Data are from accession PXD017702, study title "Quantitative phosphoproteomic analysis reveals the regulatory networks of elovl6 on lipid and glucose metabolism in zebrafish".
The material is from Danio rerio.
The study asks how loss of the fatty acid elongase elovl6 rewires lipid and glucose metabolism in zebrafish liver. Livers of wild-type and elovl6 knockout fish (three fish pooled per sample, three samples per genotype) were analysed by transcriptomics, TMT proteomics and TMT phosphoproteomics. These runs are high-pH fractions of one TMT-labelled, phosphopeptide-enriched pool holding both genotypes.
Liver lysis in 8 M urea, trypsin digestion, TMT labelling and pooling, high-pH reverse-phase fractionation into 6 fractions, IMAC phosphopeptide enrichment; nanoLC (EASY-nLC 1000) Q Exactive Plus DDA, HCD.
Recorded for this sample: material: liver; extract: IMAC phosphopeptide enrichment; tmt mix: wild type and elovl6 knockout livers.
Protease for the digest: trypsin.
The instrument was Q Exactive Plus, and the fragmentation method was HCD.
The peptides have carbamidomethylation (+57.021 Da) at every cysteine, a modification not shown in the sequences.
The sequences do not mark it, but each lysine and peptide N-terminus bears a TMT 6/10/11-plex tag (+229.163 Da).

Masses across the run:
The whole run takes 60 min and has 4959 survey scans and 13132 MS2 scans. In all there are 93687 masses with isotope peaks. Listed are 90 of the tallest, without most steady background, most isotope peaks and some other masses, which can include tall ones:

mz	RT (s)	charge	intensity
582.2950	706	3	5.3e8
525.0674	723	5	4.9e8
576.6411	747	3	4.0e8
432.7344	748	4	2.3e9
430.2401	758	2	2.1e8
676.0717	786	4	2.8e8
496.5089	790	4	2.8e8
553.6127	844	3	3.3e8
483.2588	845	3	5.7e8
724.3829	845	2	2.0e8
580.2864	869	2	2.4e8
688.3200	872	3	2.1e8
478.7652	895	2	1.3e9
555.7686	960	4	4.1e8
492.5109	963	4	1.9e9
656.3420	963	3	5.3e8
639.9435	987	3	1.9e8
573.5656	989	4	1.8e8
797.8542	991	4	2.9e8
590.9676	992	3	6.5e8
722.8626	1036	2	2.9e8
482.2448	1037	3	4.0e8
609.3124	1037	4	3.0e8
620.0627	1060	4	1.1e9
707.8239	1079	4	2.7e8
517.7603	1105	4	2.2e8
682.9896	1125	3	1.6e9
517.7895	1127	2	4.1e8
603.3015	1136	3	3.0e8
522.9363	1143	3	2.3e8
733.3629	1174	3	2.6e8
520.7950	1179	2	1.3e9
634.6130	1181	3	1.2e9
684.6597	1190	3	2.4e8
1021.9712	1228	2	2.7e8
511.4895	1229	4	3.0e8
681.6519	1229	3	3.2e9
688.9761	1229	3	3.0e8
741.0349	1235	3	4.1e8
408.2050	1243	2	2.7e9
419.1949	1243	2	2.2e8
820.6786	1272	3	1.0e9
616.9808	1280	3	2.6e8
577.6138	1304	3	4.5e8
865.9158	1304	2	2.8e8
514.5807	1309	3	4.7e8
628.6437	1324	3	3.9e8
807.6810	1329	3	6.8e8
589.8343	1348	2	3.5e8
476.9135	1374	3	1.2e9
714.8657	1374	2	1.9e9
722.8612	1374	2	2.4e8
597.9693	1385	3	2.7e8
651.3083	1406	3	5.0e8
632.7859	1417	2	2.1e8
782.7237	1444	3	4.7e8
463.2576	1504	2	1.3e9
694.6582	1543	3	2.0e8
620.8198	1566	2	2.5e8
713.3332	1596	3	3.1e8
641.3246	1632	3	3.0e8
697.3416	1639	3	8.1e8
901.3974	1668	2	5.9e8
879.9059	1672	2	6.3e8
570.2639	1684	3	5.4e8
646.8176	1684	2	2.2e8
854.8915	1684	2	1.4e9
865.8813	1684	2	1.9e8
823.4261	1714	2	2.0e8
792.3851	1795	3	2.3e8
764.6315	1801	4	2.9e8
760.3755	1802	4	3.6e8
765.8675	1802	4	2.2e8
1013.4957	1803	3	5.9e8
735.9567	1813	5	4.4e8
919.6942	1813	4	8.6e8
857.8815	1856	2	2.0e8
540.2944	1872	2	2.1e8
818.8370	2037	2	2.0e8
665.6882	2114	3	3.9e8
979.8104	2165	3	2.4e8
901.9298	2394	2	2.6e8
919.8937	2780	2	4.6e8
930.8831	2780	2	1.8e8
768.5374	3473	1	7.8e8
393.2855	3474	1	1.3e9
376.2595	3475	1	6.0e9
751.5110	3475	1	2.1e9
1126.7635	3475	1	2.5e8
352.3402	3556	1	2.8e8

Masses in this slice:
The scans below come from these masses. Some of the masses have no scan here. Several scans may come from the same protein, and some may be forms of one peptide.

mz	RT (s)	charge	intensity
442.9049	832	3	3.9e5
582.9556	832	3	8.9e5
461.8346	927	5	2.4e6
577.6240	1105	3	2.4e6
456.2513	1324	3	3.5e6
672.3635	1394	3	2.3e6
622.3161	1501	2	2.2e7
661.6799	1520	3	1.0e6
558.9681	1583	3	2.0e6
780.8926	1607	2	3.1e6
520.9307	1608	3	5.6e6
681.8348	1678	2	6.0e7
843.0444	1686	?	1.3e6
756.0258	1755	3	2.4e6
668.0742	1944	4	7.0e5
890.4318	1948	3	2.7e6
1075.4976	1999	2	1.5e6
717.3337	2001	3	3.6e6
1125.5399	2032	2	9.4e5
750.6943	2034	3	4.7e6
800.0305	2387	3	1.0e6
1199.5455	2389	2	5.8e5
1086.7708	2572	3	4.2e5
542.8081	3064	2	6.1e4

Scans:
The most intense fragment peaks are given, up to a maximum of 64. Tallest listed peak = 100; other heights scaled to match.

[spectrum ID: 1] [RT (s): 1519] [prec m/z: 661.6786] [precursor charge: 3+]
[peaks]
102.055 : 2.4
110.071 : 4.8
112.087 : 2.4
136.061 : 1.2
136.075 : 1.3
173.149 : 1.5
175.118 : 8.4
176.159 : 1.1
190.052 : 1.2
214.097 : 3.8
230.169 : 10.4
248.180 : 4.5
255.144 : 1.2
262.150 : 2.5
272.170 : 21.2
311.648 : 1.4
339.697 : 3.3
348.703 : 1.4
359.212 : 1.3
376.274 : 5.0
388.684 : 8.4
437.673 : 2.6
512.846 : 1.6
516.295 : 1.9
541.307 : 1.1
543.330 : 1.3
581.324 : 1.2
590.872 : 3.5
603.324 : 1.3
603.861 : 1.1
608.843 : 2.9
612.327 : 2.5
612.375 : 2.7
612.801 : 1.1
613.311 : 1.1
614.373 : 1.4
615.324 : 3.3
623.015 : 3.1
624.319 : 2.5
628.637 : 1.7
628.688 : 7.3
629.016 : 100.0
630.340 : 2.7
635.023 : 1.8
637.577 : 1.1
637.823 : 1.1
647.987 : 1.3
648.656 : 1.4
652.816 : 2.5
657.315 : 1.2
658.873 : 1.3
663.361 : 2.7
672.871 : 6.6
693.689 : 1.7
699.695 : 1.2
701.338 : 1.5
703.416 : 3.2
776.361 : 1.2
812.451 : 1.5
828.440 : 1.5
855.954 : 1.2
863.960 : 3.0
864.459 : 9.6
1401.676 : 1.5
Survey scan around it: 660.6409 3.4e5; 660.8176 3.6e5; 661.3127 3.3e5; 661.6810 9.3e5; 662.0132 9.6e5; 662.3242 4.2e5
Fragment annotation:
ion	m/z
y1	175.12
y2	262.15
b1	359.21
b6 2+	608.84
b7 2+	672.87
y5-H3PO4	541.31
b10-H3PO4 2+	812.45
parent-H3PO4 3+	629.02
immonium E	102.06
immonium R-NH3	112.09
tag ion	230.17
Suggested sequence: EELEKEQPIS[Phospho]SR
Est. probability: 90%

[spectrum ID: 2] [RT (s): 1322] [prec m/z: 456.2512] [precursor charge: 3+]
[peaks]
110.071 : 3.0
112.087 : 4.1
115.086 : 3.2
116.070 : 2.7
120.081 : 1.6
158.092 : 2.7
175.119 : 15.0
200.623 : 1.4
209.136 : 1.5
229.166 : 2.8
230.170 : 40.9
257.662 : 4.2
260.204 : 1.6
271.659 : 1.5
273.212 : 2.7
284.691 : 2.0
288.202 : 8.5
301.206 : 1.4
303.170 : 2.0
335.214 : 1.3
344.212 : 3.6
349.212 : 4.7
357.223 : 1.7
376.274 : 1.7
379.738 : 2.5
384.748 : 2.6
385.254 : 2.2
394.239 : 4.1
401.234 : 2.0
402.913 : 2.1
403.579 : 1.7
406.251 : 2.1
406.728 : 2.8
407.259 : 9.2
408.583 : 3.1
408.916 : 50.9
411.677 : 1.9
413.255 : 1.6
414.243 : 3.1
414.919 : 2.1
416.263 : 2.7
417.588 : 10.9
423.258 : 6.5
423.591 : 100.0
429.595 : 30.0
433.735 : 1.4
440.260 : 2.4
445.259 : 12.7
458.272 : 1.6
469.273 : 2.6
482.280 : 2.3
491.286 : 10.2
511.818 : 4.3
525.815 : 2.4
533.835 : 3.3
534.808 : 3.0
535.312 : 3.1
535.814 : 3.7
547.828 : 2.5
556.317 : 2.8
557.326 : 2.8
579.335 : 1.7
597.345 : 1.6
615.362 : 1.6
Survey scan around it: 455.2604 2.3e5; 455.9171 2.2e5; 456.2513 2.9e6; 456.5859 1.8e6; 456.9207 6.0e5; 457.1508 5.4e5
Fragment annotation:
ion	m/z
y1	175.12
y2	288.20
b1	344.21
b2	445.26
b5 2+	406.25
y1-NH3	158.09
y3-H3PO4	357.22
y4-H3PO4	458.27
b7-H3PO4 2+	491.29
b8-H3PO4 2+	547.83
parent-H3PO4 3+	423.59
immonium R-NH3	112.09
tag ion	230.17
Suggested sequence: NTPLRTS[Phospho]IR
Est. probability: 60%

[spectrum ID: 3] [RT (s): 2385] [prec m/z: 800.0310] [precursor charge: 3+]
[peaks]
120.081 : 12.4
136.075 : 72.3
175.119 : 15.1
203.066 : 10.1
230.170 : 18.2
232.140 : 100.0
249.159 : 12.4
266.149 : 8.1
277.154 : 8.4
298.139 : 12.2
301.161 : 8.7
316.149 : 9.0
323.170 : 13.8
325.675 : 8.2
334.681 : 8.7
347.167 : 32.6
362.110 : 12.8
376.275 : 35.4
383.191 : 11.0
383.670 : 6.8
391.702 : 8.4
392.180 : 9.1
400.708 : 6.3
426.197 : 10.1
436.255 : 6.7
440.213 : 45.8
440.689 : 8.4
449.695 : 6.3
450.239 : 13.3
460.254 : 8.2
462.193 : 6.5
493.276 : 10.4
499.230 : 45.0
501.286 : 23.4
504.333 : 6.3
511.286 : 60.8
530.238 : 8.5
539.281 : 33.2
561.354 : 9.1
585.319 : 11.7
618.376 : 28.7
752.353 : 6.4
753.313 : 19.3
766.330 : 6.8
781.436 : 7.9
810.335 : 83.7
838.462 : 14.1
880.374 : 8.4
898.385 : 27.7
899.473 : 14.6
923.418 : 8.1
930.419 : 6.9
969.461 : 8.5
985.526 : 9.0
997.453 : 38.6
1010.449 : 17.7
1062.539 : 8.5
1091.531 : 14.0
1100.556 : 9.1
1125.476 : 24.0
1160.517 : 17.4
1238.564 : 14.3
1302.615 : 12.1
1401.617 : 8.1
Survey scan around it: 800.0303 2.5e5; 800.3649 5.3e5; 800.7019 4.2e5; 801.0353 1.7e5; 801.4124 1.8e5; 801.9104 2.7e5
Fragment annotation:
ion	m/z
y1	175.12
y2	232.14
y3	347.17
y4	462.19
y6	753.31
y7	810.34
y8	923.42
y9	1010.45
y10	1125.48
y11	1238.56
y12	1401.62
b6	898.39
b7	997.45
b8	1160.52
b4-H3PO4	585.32
b5-H2O	766.33
b6-H2O	880.37
b7-H3PO4	899.47
b8-H3PO4	1062.54
a7	969.46
int. DS	203.07
int. YL-CO	249.16
int. YL	277.15
int. LDS-H2O	298.14
int. LDS	316.15
int. YLD	392.18
immonium Y	136.08
tag ion	230.17
Suggested sequence: ASS[Phospho]QTNVYLDSIGYQDN[Deamidated]GR
Est. probability: 90%

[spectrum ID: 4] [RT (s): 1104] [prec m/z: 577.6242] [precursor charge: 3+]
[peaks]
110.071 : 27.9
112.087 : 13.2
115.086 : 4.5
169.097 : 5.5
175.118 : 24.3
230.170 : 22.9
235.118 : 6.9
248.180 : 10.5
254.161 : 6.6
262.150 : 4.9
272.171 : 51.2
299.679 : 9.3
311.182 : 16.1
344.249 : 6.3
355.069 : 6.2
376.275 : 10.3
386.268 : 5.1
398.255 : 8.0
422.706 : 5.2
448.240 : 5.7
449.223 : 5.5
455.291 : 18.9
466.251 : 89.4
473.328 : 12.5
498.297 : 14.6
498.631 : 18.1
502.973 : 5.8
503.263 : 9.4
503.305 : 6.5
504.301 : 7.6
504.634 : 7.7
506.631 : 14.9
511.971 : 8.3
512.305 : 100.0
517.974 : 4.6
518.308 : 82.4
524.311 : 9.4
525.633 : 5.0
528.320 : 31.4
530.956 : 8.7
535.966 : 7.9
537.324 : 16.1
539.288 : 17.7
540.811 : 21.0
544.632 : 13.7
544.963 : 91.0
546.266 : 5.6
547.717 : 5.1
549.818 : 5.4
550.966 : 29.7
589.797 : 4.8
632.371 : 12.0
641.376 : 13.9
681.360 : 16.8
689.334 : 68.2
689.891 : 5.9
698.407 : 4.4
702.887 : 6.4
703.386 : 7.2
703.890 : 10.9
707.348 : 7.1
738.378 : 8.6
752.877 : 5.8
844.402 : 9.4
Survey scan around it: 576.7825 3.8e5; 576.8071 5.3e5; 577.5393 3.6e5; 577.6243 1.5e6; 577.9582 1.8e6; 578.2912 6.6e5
Fragment annotation:
ion	m/z
y1	175.12
y2	272.17
y8 2+	589.80
b1	386.27
b4	707.35
y2-H2O	254.16
y5-H3PO4 2+	398.26
y8-H3PO4 2+	540.81
b2-H3PO4	455.29
b4-H2O	689.33
b8-H3PO4 2+	681.36
parent-H3PO4 3+	544.96
immonium R-NH3	112.09
tag ion	230.17
Suggested sequence: RS[Phospho]PGMPKS[Phospho]PR
Est. probability: 80%

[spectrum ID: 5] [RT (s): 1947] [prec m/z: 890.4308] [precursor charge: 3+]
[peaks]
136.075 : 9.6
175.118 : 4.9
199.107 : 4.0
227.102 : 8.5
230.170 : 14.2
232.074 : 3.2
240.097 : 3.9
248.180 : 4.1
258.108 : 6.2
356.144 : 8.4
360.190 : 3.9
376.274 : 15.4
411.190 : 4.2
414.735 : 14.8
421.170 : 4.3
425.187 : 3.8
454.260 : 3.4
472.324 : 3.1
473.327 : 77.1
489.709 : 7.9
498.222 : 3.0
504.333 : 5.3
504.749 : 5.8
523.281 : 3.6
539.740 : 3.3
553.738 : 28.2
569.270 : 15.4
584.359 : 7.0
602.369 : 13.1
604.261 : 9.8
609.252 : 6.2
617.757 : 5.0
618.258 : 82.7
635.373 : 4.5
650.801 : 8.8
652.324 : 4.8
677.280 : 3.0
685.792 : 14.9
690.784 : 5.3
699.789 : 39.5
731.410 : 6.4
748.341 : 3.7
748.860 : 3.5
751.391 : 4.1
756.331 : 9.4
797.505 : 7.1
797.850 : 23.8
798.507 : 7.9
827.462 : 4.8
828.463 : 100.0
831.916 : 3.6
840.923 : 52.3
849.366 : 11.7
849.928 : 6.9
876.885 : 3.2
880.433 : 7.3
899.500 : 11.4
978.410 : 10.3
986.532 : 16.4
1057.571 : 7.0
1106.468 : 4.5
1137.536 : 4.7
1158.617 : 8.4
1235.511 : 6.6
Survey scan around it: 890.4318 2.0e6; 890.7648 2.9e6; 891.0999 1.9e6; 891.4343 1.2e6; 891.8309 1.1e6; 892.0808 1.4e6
Fragment annotation:
ion	m/z
y1	376.27
y2	473.33
y3	602.37
y4	731.41
y5	828.46
y5 2+	414.74
y6	899.50
y7	986.53
y8	1057.57
y9	1158.62
b2	454.26
b5	849.37
b5 2+	425.19
b6	978.41
b6 2+	489.71
b7	1106.47
b7 2+	553.74
b8	1235.51
b8 2+	618.26
b9 2+	699.79
b10 2+	756.33
y3-H2O	584.36
b3-H3PO4	523.28
b4-H3PO4	652.32
b5-H3PO4	751.39
b6-H3PO4	880.43
b7-H3PO4 2+	504.75
b8-H3PO4	1137.54
b8-H3PO4 2+	569.27
b8-H2O 2+	609.25
b9-H3PO4 2+	650.80
b9-H2O 2+	690.78
b11-H2O 2+	797.85
b13-H2O 2+	876.89
int. PE-CO	199.11
int. PE	227.10
int. EQ-H2O	240.10
int. EQ	258.11
int. PEE	356.14
int. QEY	421.17
immonium Y	136.08
tag ion	230.17
Suggested sequence: SHS[Phospho]EVEQEYLTASAPEEPK
Est. probability: 95%

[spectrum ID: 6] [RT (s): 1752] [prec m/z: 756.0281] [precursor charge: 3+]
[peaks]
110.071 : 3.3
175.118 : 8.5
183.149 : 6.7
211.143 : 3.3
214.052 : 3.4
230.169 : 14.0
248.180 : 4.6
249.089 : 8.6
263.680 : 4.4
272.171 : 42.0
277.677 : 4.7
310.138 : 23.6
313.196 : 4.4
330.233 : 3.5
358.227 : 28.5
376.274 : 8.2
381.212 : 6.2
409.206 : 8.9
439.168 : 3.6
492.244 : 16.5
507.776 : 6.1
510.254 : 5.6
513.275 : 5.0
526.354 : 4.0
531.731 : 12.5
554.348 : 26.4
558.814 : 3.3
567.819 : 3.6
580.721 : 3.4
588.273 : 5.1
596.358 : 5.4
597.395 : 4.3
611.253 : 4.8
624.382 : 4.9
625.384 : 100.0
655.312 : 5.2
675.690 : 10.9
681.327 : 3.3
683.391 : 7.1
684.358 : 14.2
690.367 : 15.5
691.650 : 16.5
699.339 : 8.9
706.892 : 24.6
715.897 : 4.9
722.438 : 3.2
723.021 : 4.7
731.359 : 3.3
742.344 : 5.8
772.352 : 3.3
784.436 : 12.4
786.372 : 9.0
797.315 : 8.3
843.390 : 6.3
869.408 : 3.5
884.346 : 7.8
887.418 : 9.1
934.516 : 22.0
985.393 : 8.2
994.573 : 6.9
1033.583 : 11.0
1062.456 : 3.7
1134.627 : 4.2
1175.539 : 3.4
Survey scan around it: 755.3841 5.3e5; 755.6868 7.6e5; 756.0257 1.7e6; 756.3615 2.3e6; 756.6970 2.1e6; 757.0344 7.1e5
Fragment annotation:
ion	m/z
y1	175.12
y2	272.17
y3	439.17
y5	611.25
y7	797.32
y8	884.35
y9	985.39
b1	358.23
b3	554.35
b4	625.38
b5	722.44
b7	934.52
b8	1033.58
b9	1134.63
y5-H3PO4	513.28
y7-H3PO4	699.34
y8-H3PO4	786.37
y9-H3PO4	887.42
y15-H3PO4 2+	772.35
a1	330.23
a3	526.35
int. TM[Oxidation]	249.09
int. PPD	310.14
int. PPDV	409.21
int. PPDVT	510.25
tag ion	230.17
Suggested sequence: QPVAPPDVTM[Oxidation]TSGEATS[Phospho]PR
Est. probability: 99%

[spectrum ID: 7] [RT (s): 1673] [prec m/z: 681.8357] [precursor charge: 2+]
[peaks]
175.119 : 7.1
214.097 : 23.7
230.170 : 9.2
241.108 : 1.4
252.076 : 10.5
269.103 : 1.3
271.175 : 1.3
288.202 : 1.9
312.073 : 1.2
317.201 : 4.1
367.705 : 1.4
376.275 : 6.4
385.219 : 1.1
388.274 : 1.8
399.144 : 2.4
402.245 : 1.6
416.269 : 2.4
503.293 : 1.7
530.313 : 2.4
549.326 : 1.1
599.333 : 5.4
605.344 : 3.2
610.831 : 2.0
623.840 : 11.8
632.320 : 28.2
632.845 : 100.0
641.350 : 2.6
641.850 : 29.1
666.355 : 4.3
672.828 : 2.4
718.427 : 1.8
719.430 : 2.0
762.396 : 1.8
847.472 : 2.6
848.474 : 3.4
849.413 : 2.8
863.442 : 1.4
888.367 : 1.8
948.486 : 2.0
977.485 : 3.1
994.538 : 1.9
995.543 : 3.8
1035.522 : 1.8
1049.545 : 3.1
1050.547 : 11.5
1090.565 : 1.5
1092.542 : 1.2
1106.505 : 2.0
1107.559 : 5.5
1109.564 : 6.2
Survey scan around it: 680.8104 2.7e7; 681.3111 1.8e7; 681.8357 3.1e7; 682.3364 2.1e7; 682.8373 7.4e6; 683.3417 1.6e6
Fragment annotation:
ion	m/z
y1	175.12
y2	288.20
y3	402.25
y4	503.29
y5	666.36
b1	317.20
b2	416.27
b3	530.31
y2-NH3	271.18
y3-NH3	385.22
y7-H3PO4	849.41
y8-H3PO4	948.49
b4-H3PO4	599.33
b5-H3PO4	762.40
b6-H3PO4	863.44
b7-H3PO4	977.49
b8-H3PO4	1090.57
a2	388.27
parent-H3PO4 2+	632.85
parent-H2O 2+	672.83
tag ion	230.17
Suggested sequence: SVNS[Phospho]YTNLR
Est. probability: 99%

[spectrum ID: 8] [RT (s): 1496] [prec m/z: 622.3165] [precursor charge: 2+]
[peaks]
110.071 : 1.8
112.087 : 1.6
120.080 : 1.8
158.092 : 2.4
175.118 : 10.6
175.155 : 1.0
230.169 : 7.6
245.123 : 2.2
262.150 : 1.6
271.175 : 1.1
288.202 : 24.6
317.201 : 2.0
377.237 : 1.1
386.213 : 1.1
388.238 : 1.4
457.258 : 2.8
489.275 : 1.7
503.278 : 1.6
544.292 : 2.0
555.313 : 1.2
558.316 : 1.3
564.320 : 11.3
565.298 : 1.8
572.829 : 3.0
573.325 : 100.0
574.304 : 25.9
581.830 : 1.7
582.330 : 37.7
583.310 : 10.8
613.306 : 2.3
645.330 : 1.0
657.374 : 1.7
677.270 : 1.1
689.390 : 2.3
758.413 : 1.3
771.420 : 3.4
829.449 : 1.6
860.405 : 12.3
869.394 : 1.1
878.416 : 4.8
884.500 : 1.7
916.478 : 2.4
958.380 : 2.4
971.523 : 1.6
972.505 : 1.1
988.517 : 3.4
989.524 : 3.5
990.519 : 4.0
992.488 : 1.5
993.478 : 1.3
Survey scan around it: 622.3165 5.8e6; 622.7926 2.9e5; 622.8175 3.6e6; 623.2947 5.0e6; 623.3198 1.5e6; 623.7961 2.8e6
Fragment annotation:
ion	m/z
y1	175.12
y2	262.15
y4	489.28
y6	689.39
b1	317.20
b2	388.24
b6	869.39
y1-NH3	158.09
y2-NH3	245.12
y7-H3PO4	758.41
y8-H3PO4	829.45
b3-H3PO4	457.26
b4-H3PO4	544.29
b5-H3PO4	657.37
b6-H3PO4	771.42
b7-H3PO4	884.50
b8-H3PO4	971.52
parent-H3PO4 2+	573.33
parent-H2O 2+	613.31
immonium R-NH3	112.09
tag ion	230.17
Suggested sequence: SAS[Phospho]SINLSR
Est. probability: 98%

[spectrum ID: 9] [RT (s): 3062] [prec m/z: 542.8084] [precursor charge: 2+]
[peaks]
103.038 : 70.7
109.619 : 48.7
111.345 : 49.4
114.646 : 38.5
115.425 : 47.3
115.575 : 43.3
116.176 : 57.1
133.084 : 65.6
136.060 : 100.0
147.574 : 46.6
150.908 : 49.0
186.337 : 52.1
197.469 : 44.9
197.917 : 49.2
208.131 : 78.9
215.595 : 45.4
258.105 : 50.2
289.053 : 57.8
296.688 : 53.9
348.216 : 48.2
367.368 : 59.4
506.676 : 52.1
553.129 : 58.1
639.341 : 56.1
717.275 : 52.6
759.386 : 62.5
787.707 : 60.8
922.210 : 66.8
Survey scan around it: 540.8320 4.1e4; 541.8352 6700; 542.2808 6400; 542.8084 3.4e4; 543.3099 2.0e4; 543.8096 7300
Fragment annotation:
ion	m/z
b4	639.34
Suggested sequence: NTHGRNR selected as M+1
Est. probability: 40%

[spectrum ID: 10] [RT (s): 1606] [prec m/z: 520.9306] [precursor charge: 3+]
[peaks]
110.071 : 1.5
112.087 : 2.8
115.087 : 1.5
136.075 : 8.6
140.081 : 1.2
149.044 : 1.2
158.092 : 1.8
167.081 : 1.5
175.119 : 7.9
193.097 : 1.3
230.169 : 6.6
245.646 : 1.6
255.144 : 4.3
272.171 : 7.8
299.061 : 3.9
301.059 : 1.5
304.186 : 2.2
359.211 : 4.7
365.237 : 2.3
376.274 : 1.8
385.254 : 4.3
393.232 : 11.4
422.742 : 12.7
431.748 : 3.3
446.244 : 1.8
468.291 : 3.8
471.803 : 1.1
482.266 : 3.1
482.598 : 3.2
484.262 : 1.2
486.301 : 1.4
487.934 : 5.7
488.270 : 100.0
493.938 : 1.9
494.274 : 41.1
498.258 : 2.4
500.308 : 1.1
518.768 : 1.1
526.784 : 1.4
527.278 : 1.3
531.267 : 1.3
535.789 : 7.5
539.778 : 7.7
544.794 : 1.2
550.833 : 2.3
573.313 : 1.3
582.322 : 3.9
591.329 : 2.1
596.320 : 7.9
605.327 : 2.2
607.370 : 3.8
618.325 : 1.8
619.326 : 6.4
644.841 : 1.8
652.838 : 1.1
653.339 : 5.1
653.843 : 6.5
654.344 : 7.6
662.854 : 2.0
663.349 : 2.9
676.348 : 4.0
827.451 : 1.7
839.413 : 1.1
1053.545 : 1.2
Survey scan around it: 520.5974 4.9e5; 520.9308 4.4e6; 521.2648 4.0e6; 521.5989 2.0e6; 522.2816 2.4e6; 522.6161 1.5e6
Fragment annotation:
ion	m/z
y1	175.12
y2	272.17
y3	385.25
b1	393.23
b3	619.33
b4	676.35
b5	839.41
b6 2+	498.26
y1-NH3	158.09
y2-NH3	255.14
y4-H3PO4	468.29
y7-H3PO4 2+	422.74
y9-H3PO4 2+	535.79
b7-H3PO4 2+	539.78
b8-H3PO4 2+	596.32
b9-H3PO4 2+	644.84
a1	365.24
a3	591.33
parent-H3PO4 3+	488.27
immonium R-NH3	112.09
immonium Y	136.08
tag ion	230.17
Suggested sequence: YPEGYRT[Phospho]LPR
Est. probability: 99%

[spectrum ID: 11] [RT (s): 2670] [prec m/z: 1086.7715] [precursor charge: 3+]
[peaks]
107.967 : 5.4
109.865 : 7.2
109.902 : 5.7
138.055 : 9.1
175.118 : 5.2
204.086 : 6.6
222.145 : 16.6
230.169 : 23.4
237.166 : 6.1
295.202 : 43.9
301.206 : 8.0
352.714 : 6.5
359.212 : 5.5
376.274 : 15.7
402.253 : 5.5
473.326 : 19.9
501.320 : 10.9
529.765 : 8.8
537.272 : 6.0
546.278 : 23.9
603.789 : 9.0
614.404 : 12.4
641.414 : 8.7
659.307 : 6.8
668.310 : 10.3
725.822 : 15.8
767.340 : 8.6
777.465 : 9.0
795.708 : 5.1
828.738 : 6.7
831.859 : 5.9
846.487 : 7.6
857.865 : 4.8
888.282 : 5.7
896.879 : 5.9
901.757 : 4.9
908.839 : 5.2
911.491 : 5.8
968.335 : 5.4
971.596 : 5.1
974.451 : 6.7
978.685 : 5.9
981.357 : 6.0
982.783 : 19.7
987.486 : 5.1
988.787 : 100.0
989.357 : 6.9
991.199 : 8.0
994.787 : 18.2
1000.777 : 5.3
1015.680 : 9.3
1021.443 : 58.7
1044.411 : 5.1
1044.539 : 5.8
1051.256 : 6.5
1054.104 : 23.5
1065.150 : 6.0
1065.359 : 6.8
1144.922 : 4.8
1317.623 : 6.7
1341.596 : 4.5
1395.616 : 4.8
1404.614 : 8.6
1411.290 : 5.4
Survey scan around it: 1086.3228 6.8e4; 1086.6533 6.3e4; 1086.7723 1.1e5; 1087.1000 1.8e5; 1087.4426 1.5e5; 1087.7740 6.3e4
Fragment annotation:
ion	m/z
y1	175.12
y3 2+	295.20
y4 2+	352.71
y7 2+	546.28
y8 2+	603.79
y9 2+	668.31
y10 2+	725.82
b1	301.21
b2	402.25
b3	501.32
b4	614.40
b5	777.47
y7-H2O 2+	537.27
y9-H2O 2+	659.31
y11-H3PO4 2+	767.34
y12-H3PO4 2+	831.86
y15-H3PO4 2+	1044.41
b6-H3PO4	846.49
a3	473.33
parent-H3PO4 3+	1054.10
tag ion	230.17
Suggested sequence: ATVLYS[Phospho]ES[Phospho]EEET[Phospho]DEDEEEDKGR
Est. probability: 98%

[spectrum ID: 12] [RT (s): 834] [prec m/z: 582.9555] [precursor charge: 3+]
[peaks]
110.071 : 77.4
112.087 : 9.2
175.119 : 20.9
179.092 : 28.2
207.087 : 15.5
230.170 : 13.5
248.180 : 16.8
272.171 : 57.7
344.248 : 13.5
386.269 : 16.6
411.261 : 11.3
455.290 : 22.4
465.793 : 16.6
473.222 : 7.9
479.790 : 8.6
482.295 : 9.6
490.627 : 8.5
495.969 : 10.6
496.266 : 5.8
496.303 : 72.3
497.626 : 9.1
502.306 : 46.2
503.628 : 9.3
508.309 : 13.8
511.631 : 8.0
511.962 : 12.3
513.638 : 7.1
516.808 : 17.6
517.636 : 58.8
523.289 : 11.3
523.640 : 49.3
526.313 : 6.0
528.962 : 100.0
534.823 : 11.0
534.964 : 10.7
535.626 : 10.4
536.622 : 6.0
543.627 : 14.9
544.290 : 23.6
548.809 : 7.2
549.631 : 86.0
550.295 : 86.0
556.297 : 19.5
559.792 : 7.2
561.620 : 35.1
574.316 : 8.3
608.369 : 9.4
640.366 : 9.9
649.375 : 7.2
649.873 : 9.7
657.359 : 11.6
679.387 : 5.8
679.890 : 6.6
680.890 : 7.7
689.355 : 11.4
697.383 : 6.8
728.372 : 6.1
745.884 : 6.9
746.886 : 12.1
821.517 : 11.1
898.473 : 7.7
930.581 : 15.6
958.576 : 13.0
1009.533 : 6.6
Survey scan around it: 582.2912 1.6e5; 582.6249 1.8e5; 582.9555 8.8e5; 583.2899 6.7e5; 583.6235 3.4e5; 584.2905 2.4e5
Fragment annotation:
ion	m/z
y1	175.12
y2	272.17
b1	386.27
y8-H3PO4 2+	548.81
b2-H3PO4	455.29
b8-H3PO4 2+	689.36
parent-H3PO4 3+	550.30
parent-CH4SO 3+	561.62
immonium R-NH3	112.09
tag ion	230.17
Suggested sequence: RS[Phospho]PGM[Oxidation]PKS[Phospho]PR
Est. probability: 50%

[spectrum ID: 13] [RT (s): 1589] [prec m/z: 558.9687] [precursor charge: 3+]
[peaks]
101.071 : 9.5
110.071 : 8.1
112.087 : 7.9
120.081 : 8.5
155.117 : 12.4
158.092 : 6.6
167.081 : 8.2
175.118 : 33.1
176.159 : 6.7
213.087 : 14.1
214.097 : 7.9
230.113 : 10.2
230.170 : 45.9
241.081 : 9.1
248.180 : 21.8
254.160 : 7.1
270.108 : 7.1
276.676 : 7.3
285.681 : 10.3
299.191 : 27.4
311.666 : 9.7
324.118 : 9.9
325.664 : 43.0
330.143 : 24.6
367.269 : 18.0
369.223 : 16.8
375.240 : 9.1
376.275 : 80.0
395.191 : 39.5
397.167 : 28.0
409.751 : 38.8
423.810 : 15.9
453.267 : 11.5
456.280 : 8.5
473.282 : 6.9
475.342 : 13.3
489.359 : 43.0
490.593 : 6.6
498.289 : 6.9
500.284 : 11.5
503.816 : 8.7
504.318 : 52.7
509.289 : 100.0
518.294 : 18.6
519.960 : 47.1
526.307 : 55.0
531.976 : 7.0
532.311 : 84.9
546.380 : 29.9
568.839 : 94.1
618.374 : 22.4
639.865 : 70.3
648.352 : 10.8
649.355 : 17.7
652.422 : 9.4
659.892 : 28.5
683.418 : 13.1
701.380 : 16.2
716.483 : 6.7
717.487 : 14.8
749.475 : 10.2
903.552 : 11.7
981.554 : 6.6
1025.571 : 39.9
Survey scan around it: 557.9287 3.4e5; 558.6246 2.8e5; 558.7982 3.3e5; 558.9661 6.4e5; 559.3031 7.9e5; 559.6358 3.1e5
Fragment annotation:
ion	m/z
y1	175.12
y5	473.28
y7	683.42
y11	1025.57
y13 2+	639.87
b1	397.17
b3 2+	325.66
y1-NH3	158.09
b3-H3PO4 2+	276.68
parent-H3PO4 3+	526.31
immonium R-NH3	112.09
tag ion	230.17
Suggested sequence: S[Phospho]PRPSSAPLGIAGR
Est. probability: 45%

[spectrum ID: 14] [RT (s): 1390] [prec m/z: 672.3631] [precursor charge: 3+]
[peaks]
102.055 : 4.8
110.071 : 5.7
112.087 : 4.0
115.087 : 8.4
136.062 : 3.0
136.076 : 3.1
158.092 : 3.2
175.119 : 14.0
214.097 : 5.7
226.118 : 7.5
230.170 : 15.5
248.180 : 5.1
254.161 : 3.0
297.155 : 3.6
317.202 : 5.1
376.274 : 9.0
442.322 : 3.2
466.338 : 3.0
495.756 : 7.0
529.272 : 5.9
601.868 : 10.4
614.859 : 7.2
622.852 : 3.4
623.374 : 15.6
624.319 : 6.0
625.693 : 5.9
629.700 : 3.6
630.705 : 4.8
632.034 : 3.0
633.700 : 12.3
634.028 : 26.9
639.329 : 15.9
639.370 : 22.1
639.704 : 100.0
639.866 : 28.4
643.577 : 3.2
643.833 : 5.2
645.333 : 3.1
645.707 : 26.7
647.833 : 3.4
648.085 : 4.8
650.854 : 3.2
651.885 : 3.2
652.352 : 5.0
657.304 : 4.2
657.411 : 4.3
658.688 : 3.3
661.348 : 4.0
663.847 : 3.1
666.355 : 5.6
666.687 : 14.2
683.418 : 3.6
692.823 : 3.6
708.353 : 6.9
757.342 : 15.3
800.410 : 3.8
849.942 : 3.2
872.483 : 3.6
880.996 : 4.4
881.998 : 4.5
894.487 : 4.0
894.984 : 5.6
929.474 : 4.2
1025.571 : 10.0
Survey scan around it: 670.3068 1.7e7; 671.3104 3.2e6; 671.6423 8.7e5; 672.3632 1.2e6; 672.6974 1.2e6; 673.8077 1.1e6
Fragment annotation:
ion	m/z
y1	175.12
y7	683.42
y11	1025.57
y13 2+	639.87
y16 2+	849.94
b1	317.20
b6 2+	495.76
b13 2+	800.41
y1-NH3	158.09
b4-H3PO4	639.37
parent-H3PO4 3+	639.70
parent-H2O 3+	666.36
parent-NH3 3+	666.69
immonium R-NH3	112.09
tag ion	230.17
Suggested sequence: SPRS[Phospho]PRPSSAPLGIAGR
Est. probability: 90%

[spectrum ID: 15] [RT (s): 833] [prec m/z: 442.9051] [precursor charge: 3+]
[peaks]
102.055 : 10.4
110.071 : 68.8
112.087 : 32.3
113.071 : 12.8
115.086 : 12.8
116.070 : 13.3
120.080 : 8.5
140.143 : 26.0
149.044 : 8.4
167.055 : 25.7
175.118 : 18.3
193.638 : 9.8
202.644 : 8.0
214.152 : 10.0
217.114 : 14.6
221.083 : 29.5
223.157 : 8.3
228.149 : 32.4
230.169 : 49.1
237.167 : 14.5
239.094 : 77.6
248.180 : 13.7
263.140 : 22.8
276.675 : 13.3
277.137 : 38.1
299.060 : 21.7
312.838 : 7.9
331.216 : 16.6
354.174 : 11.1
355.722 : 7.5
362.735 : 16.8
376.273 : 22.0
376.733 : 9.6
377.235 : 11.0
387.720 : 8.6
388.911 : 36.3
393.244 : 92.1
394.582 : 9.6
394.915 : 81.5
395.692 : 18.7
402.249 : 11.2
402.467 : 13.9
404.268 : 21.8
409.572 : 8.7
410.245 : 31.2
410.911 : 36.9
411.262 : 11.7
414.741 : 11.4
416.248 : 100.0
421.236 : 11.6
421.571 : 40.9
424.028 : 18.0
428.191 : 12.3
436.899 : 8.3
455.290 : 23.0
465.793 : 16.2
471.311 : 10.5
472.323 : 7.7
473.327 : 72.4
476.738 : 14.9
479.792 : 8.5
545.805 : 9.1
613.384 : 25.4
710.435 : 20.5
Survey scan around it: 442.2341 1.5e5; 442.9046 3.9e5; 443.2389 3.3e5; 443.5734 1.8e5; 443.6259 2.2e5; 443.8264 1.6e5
Fragment annotation:
ion	m/z
y1	376.27
y2	473.33
y2 2+	237.17
y5 2+	387.72
b1 2+	193.64
b2 2+	277.14
b4 2+	354.17
y4-CH4SO	613.38
y5-CH4SO	710.44
y5-CH4SO 2+	355.72
b2-H3PO4	455.29
b2-H3PO4 2+	228.15
b3-H3PO4 2+	276.68
parent-H3PO4 3+	410.25
parent-CH4SO 3+	421.57
parent-H2O 3+	436.90
immonium R-NH3	112.09
tag ion	230.17
Suggested sequence: RS[Phospho]PGM[Oxidation]PK
Est. probability: 99%

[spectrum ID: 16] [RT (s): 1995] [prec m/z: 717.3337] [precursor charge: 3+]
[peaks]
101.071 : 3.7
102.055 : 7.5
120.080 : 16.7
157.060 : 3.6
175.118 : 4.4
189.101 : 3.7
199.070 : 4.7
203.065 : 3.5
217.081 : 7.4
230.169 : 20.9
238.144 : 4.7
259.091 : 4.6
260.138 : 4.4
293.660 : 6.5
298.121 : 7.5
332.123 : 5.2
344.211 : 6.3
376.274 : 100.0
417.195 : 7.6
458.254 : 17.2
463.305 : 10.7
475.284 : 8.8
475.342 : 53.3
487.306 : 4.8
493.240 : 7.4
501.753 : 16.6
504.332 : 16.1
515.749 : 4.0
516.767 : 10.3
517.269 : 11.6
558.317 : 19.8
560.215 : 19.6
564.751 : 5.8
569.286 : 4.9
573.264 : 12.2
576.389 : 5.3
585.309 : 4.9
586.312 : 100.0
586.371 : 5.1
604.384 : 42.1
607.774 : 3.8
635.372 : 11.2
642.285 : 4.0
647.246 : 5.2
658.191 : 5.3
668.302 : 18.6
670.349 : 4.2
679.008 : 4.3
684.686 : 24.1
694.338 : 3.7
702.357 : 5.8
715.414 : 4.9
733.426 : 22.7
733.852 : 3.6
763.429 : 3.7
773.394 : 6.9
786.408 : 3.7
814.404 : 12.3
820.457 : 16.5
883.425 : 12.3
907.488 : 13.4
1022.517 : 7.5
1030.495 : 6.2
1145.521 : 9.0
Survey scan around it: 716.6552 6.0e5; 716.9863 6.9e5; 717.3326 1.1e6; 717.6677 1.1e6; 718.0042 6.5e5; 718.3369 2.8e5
Fragment annotation:
ion	m/z
y1	376.27
y2	475.34
y3	604.38
y4	733.43
y5	820.46
y6	907.49
y7	1022.52
b1	344.21
b2	458.25
b3	586.31
b5	814.40
y3-H2O	586.37
y4-H2O	715.41
y11-H3PO4 2+	733.85
b3-NH3	569.29
b6-H3PO4	883.43
b7-H3PO4	1030.50
b8-H3PO4	1145.52
a3	558.32
a5	786.41
int. SE-H2O	199.07
int. DS	203.07
int. SE	217.08
int. EE	259.09
int. PMS[Phospho]FD	658.19
immonium Q	101.07
immonium E	102.06
immonium F	120.08
tag ion	230.17
Suggested sequence: NNQPMS[Phospho]FDSSEEVK
Est. probability: 99%

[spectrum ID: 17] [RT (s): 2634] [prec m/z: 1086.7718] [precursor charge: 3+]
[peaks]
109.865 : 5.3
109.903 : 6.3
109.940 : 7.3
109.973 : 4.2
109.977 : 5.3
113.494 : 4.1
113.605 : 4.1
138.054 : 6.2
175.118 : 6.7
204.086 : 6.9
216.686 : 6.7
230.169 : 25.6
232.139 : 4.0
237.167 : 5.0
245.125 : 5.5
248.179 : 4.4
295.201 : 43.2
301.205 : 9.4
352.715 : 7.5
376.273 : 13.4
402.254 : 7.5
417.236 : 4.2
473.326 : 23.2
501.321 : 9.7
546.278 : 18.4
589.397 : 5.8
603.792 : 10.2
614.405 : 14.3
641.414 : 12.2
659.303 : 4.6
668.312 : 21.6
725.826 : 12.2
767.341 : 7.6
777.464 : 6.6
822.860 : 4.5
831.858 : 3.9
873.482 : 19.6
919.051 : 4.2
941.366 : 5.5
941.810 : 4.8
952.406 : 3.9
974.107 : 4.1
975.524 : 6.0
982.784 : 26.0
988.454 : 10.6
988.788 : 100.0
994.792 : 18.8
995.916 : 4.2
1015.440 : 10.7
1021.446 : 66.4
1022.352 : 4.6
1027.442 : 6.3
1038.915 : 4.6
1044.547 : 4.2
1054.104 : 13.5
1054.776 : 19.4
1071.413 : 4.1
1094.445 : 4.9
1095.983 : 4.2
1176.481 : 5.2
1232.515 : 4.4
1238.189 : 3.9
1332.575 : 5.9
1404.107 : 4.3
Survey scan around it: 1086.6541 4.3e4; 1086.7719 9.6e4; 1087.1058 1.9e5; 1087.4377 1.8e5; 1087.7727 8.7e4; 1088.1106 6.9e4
Same precursor as scan 11. The peaks in common include scan 11's b5, y1, y3 2+, y4 2+, y7 2+, y8 2+, y9 2+ and y10 2+.
Fragment annotation:
ion	m/z
y1	175.12
y2	232.14
y3	589.40
y3 2+	295.20
y4 2+	352.72
y5 2+	417.24
y7 2+	546.28
y8 2+	603.79
y9 2+	668.31
y10 2+	725.83
b1	301.21
b2	402.25
b3	501.32
b4	614.41
b5	777.46
y9-H2O 2+	659.30
y11-H3PO4 2+	767.34
y12-H3PO4 2+	831.86
b7-H3PO4	975.52
a3	473.33
parent-H3PO4 3+	1054.10
tag ion	230.17
Suggested sequence: ATVLYS[Phospho]ES[Phospho]EEET[Phospho]DEDEEEDKGR
Est. probability: 95%

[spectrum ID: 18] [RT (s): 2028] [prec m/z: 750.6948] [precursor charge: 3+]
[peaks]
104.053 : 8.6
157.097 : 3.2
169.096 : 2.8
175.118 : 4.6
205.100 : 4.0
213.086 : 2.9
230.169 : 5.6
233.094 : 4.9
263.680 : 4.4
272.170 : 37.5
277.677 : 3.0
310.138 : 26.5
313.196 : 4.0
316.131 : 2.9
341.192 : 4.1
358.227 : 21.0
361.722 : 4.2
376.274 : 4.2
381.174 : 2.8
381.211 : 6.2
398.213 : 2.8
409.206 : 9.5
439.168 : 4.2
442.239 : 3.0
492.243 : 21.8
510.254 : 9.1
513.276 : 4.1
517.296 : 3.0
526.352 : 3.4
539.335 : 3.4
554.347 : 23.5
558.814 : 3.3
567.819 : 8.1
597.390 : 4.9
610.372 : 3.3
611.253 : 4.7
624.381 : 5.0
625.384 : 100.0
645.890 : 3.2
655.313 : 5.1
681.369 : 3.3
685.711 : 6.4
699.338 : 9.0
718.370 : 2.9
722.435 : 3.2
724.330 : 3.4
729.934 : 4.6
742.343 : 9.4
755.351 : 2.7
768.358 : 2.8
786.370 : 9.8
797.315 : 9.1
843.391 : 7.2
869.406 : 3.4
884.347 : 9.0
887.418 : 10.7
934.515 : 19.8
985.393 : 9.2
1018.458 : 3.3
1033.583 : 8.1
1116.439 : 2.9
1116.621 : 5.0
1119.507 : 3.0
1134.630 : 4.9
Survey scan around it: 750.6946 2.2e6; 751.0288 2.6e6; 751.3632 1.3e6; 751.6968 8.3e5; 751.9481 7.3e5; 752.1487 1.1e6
Relative to scan 6, this peptide measures about 16.00 Da lighter. Recurring here: that scan's b9, y1, y2, y3, y5, y7, y8 and y9.
Fragment annotation:
ion	m/z
y1	175.12
y2	272.17
y3	439.17
y5	611.25
y7	797.32
y8	884.35
y9	985.39
y10	1116.44
b1	358.23
b3	554.35
b4	625.38
b5	722.44
b7	934.52
b8	1033.58
b9	1134.63
y3-H3PO4	341.19
y4-H3PO4	442.24
y5-H3PO4	513.28
y7-H3PO4	699.34
y8-H3PO4	786.37
y9-H3PO4	887.42
y10-H3PO4	1018.46
y11-H3PO4	1119.51
b9-H2O	1116.62
a3	526.35
a4	597.39
int. AP	169.10
int. TM-CO	205.10
int. PD	213.09
int. TM	233.09
int. PPD	310.14
int. APPD	381.17
int. PPDV	409.21
int. PPDVT	510.25
immonium M	104.05
tag ion	230.17
Suggested sequence: QPVAPPDVTMTSGEATS[Phospho]PR
Est. probability: 99%

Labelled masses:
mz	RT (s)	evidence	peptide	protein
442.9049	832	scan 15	RS[Phospho]PGM[Oxidation]PK	taf3
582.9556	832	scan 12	RS[Phospho]PGM[Oxidation]PKS[Phospho]PR (only a guess)	taf3, if the peptide is right
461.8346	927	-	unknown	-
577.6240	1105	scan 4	RS[Phospho]PGMPKS[Phospho]PR (uncertain)	taf3, if the peptide is right
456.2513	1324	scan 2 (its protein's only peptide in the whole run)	NTPLRTS[Phospho]IR (uncertain)	tanc1b, if the peptide is right (rests on one peptide)
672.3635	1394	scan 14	SPRS[Phospho]PRPSSAPLGIAGR	taf3
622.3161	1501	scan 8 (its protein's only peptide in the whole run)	SAS[Phospho]SINLSR	arhgef16 (rests on one peptide)
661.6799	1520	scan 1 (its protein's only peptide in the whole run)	EELEKEQPIS[Phospho]SR	cactin (rests on one peptide)
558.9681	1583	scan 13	S[Phospho]PRPSSAPLGIAGR (only a guess)	taf3, if the peptide is right
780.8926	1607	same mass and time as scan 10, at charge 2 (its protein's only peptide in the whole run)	YPEGYRT[Phospho]LPR	plekha5 (rests on one peptide)
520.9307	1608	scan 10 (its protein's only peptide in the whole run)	YPEGYRT[Phospho]LPR	plekha5 (rests on one peptide)
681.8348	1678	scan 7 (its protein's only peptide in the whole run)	SVNS[Phospho]YTNLR	rptor (rests on one peptide)
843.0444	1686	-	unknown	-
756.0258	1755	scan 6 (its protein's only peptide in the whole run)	QPVAPPDVTM[Oxidation]TSGEATS[Phospho]PR	phldb2b (rests on one peptide)
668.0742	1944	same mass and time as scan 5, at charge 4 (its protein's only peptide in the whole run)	SHS[Phospho]EVEQEYLTASAPEEPK	usp36 (rests on one peptide)
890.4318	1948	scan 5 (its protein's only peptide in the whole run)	SHS[Phospho]EVEQEYLTASAPEEPK	usp36 (rests on one peptide)
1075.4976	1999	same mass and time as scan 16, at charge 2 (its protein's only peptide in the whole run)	NNQPMS[Phospho]FDSSEEVK	Uncharacterized protein isoform X1 (A0AC58JNX9) (rests on one peptide)
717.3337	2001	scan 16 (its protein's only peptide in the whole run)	NNQPMS[Phospho]FDSSEEVK	Uncharacterized protein isoform X1 (A0AC58JNX9) (rests on one peptide)
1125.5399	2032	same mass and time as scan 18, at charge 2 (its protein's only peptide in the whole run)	QPVAPPDVTMTSGEATS[Phospho]PR	phldb2b (rests on one peptide)
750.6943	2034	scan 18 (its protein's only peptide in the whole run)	QPVAPPDVTMTSGEATS[Phospho]PR	phldb2b (rests on one peptide)
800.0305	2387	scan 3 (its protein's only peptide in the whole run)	ASS[Phospho]QTNVYLDSIGYQDN[Deamidated]GR	phldb2b (rests on one peptide)
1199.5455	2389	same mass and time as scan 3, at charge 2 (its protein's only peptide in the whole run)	ASS[Phospho]QTNVYLDSIGYQDN[Deamidated]GR	phldb2b (rests on one peptide)
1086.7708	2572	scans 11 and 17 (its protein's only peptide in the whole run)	ATVLYS[Phospho]ES[Phospho]EEET[Phospho]DEDEEEDKGR	eif1ad (rests on one peptide)
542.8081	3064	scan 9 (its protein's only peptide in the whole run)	NTHGRNR selected as M+1 (only a guess)	cactin, if the peptide is right (rests on one peptide)

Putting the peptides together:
- Scans 3, 6 and 18: 2 peptides of Pleckstrin homology-like domain family B member 1 (phldb2b, A0A8M9PXY1). These scans cover residues 454-472 and 1199-1217 of its 1471 residues.
- Scans 14 and 15: 2 peptides of Transcription initiation factor TFIID subunit 3 (taf3, Q5RH27). These scans cover residues 299-322 of its 898 residues. Scans 4, 12 and 13 may belong here too.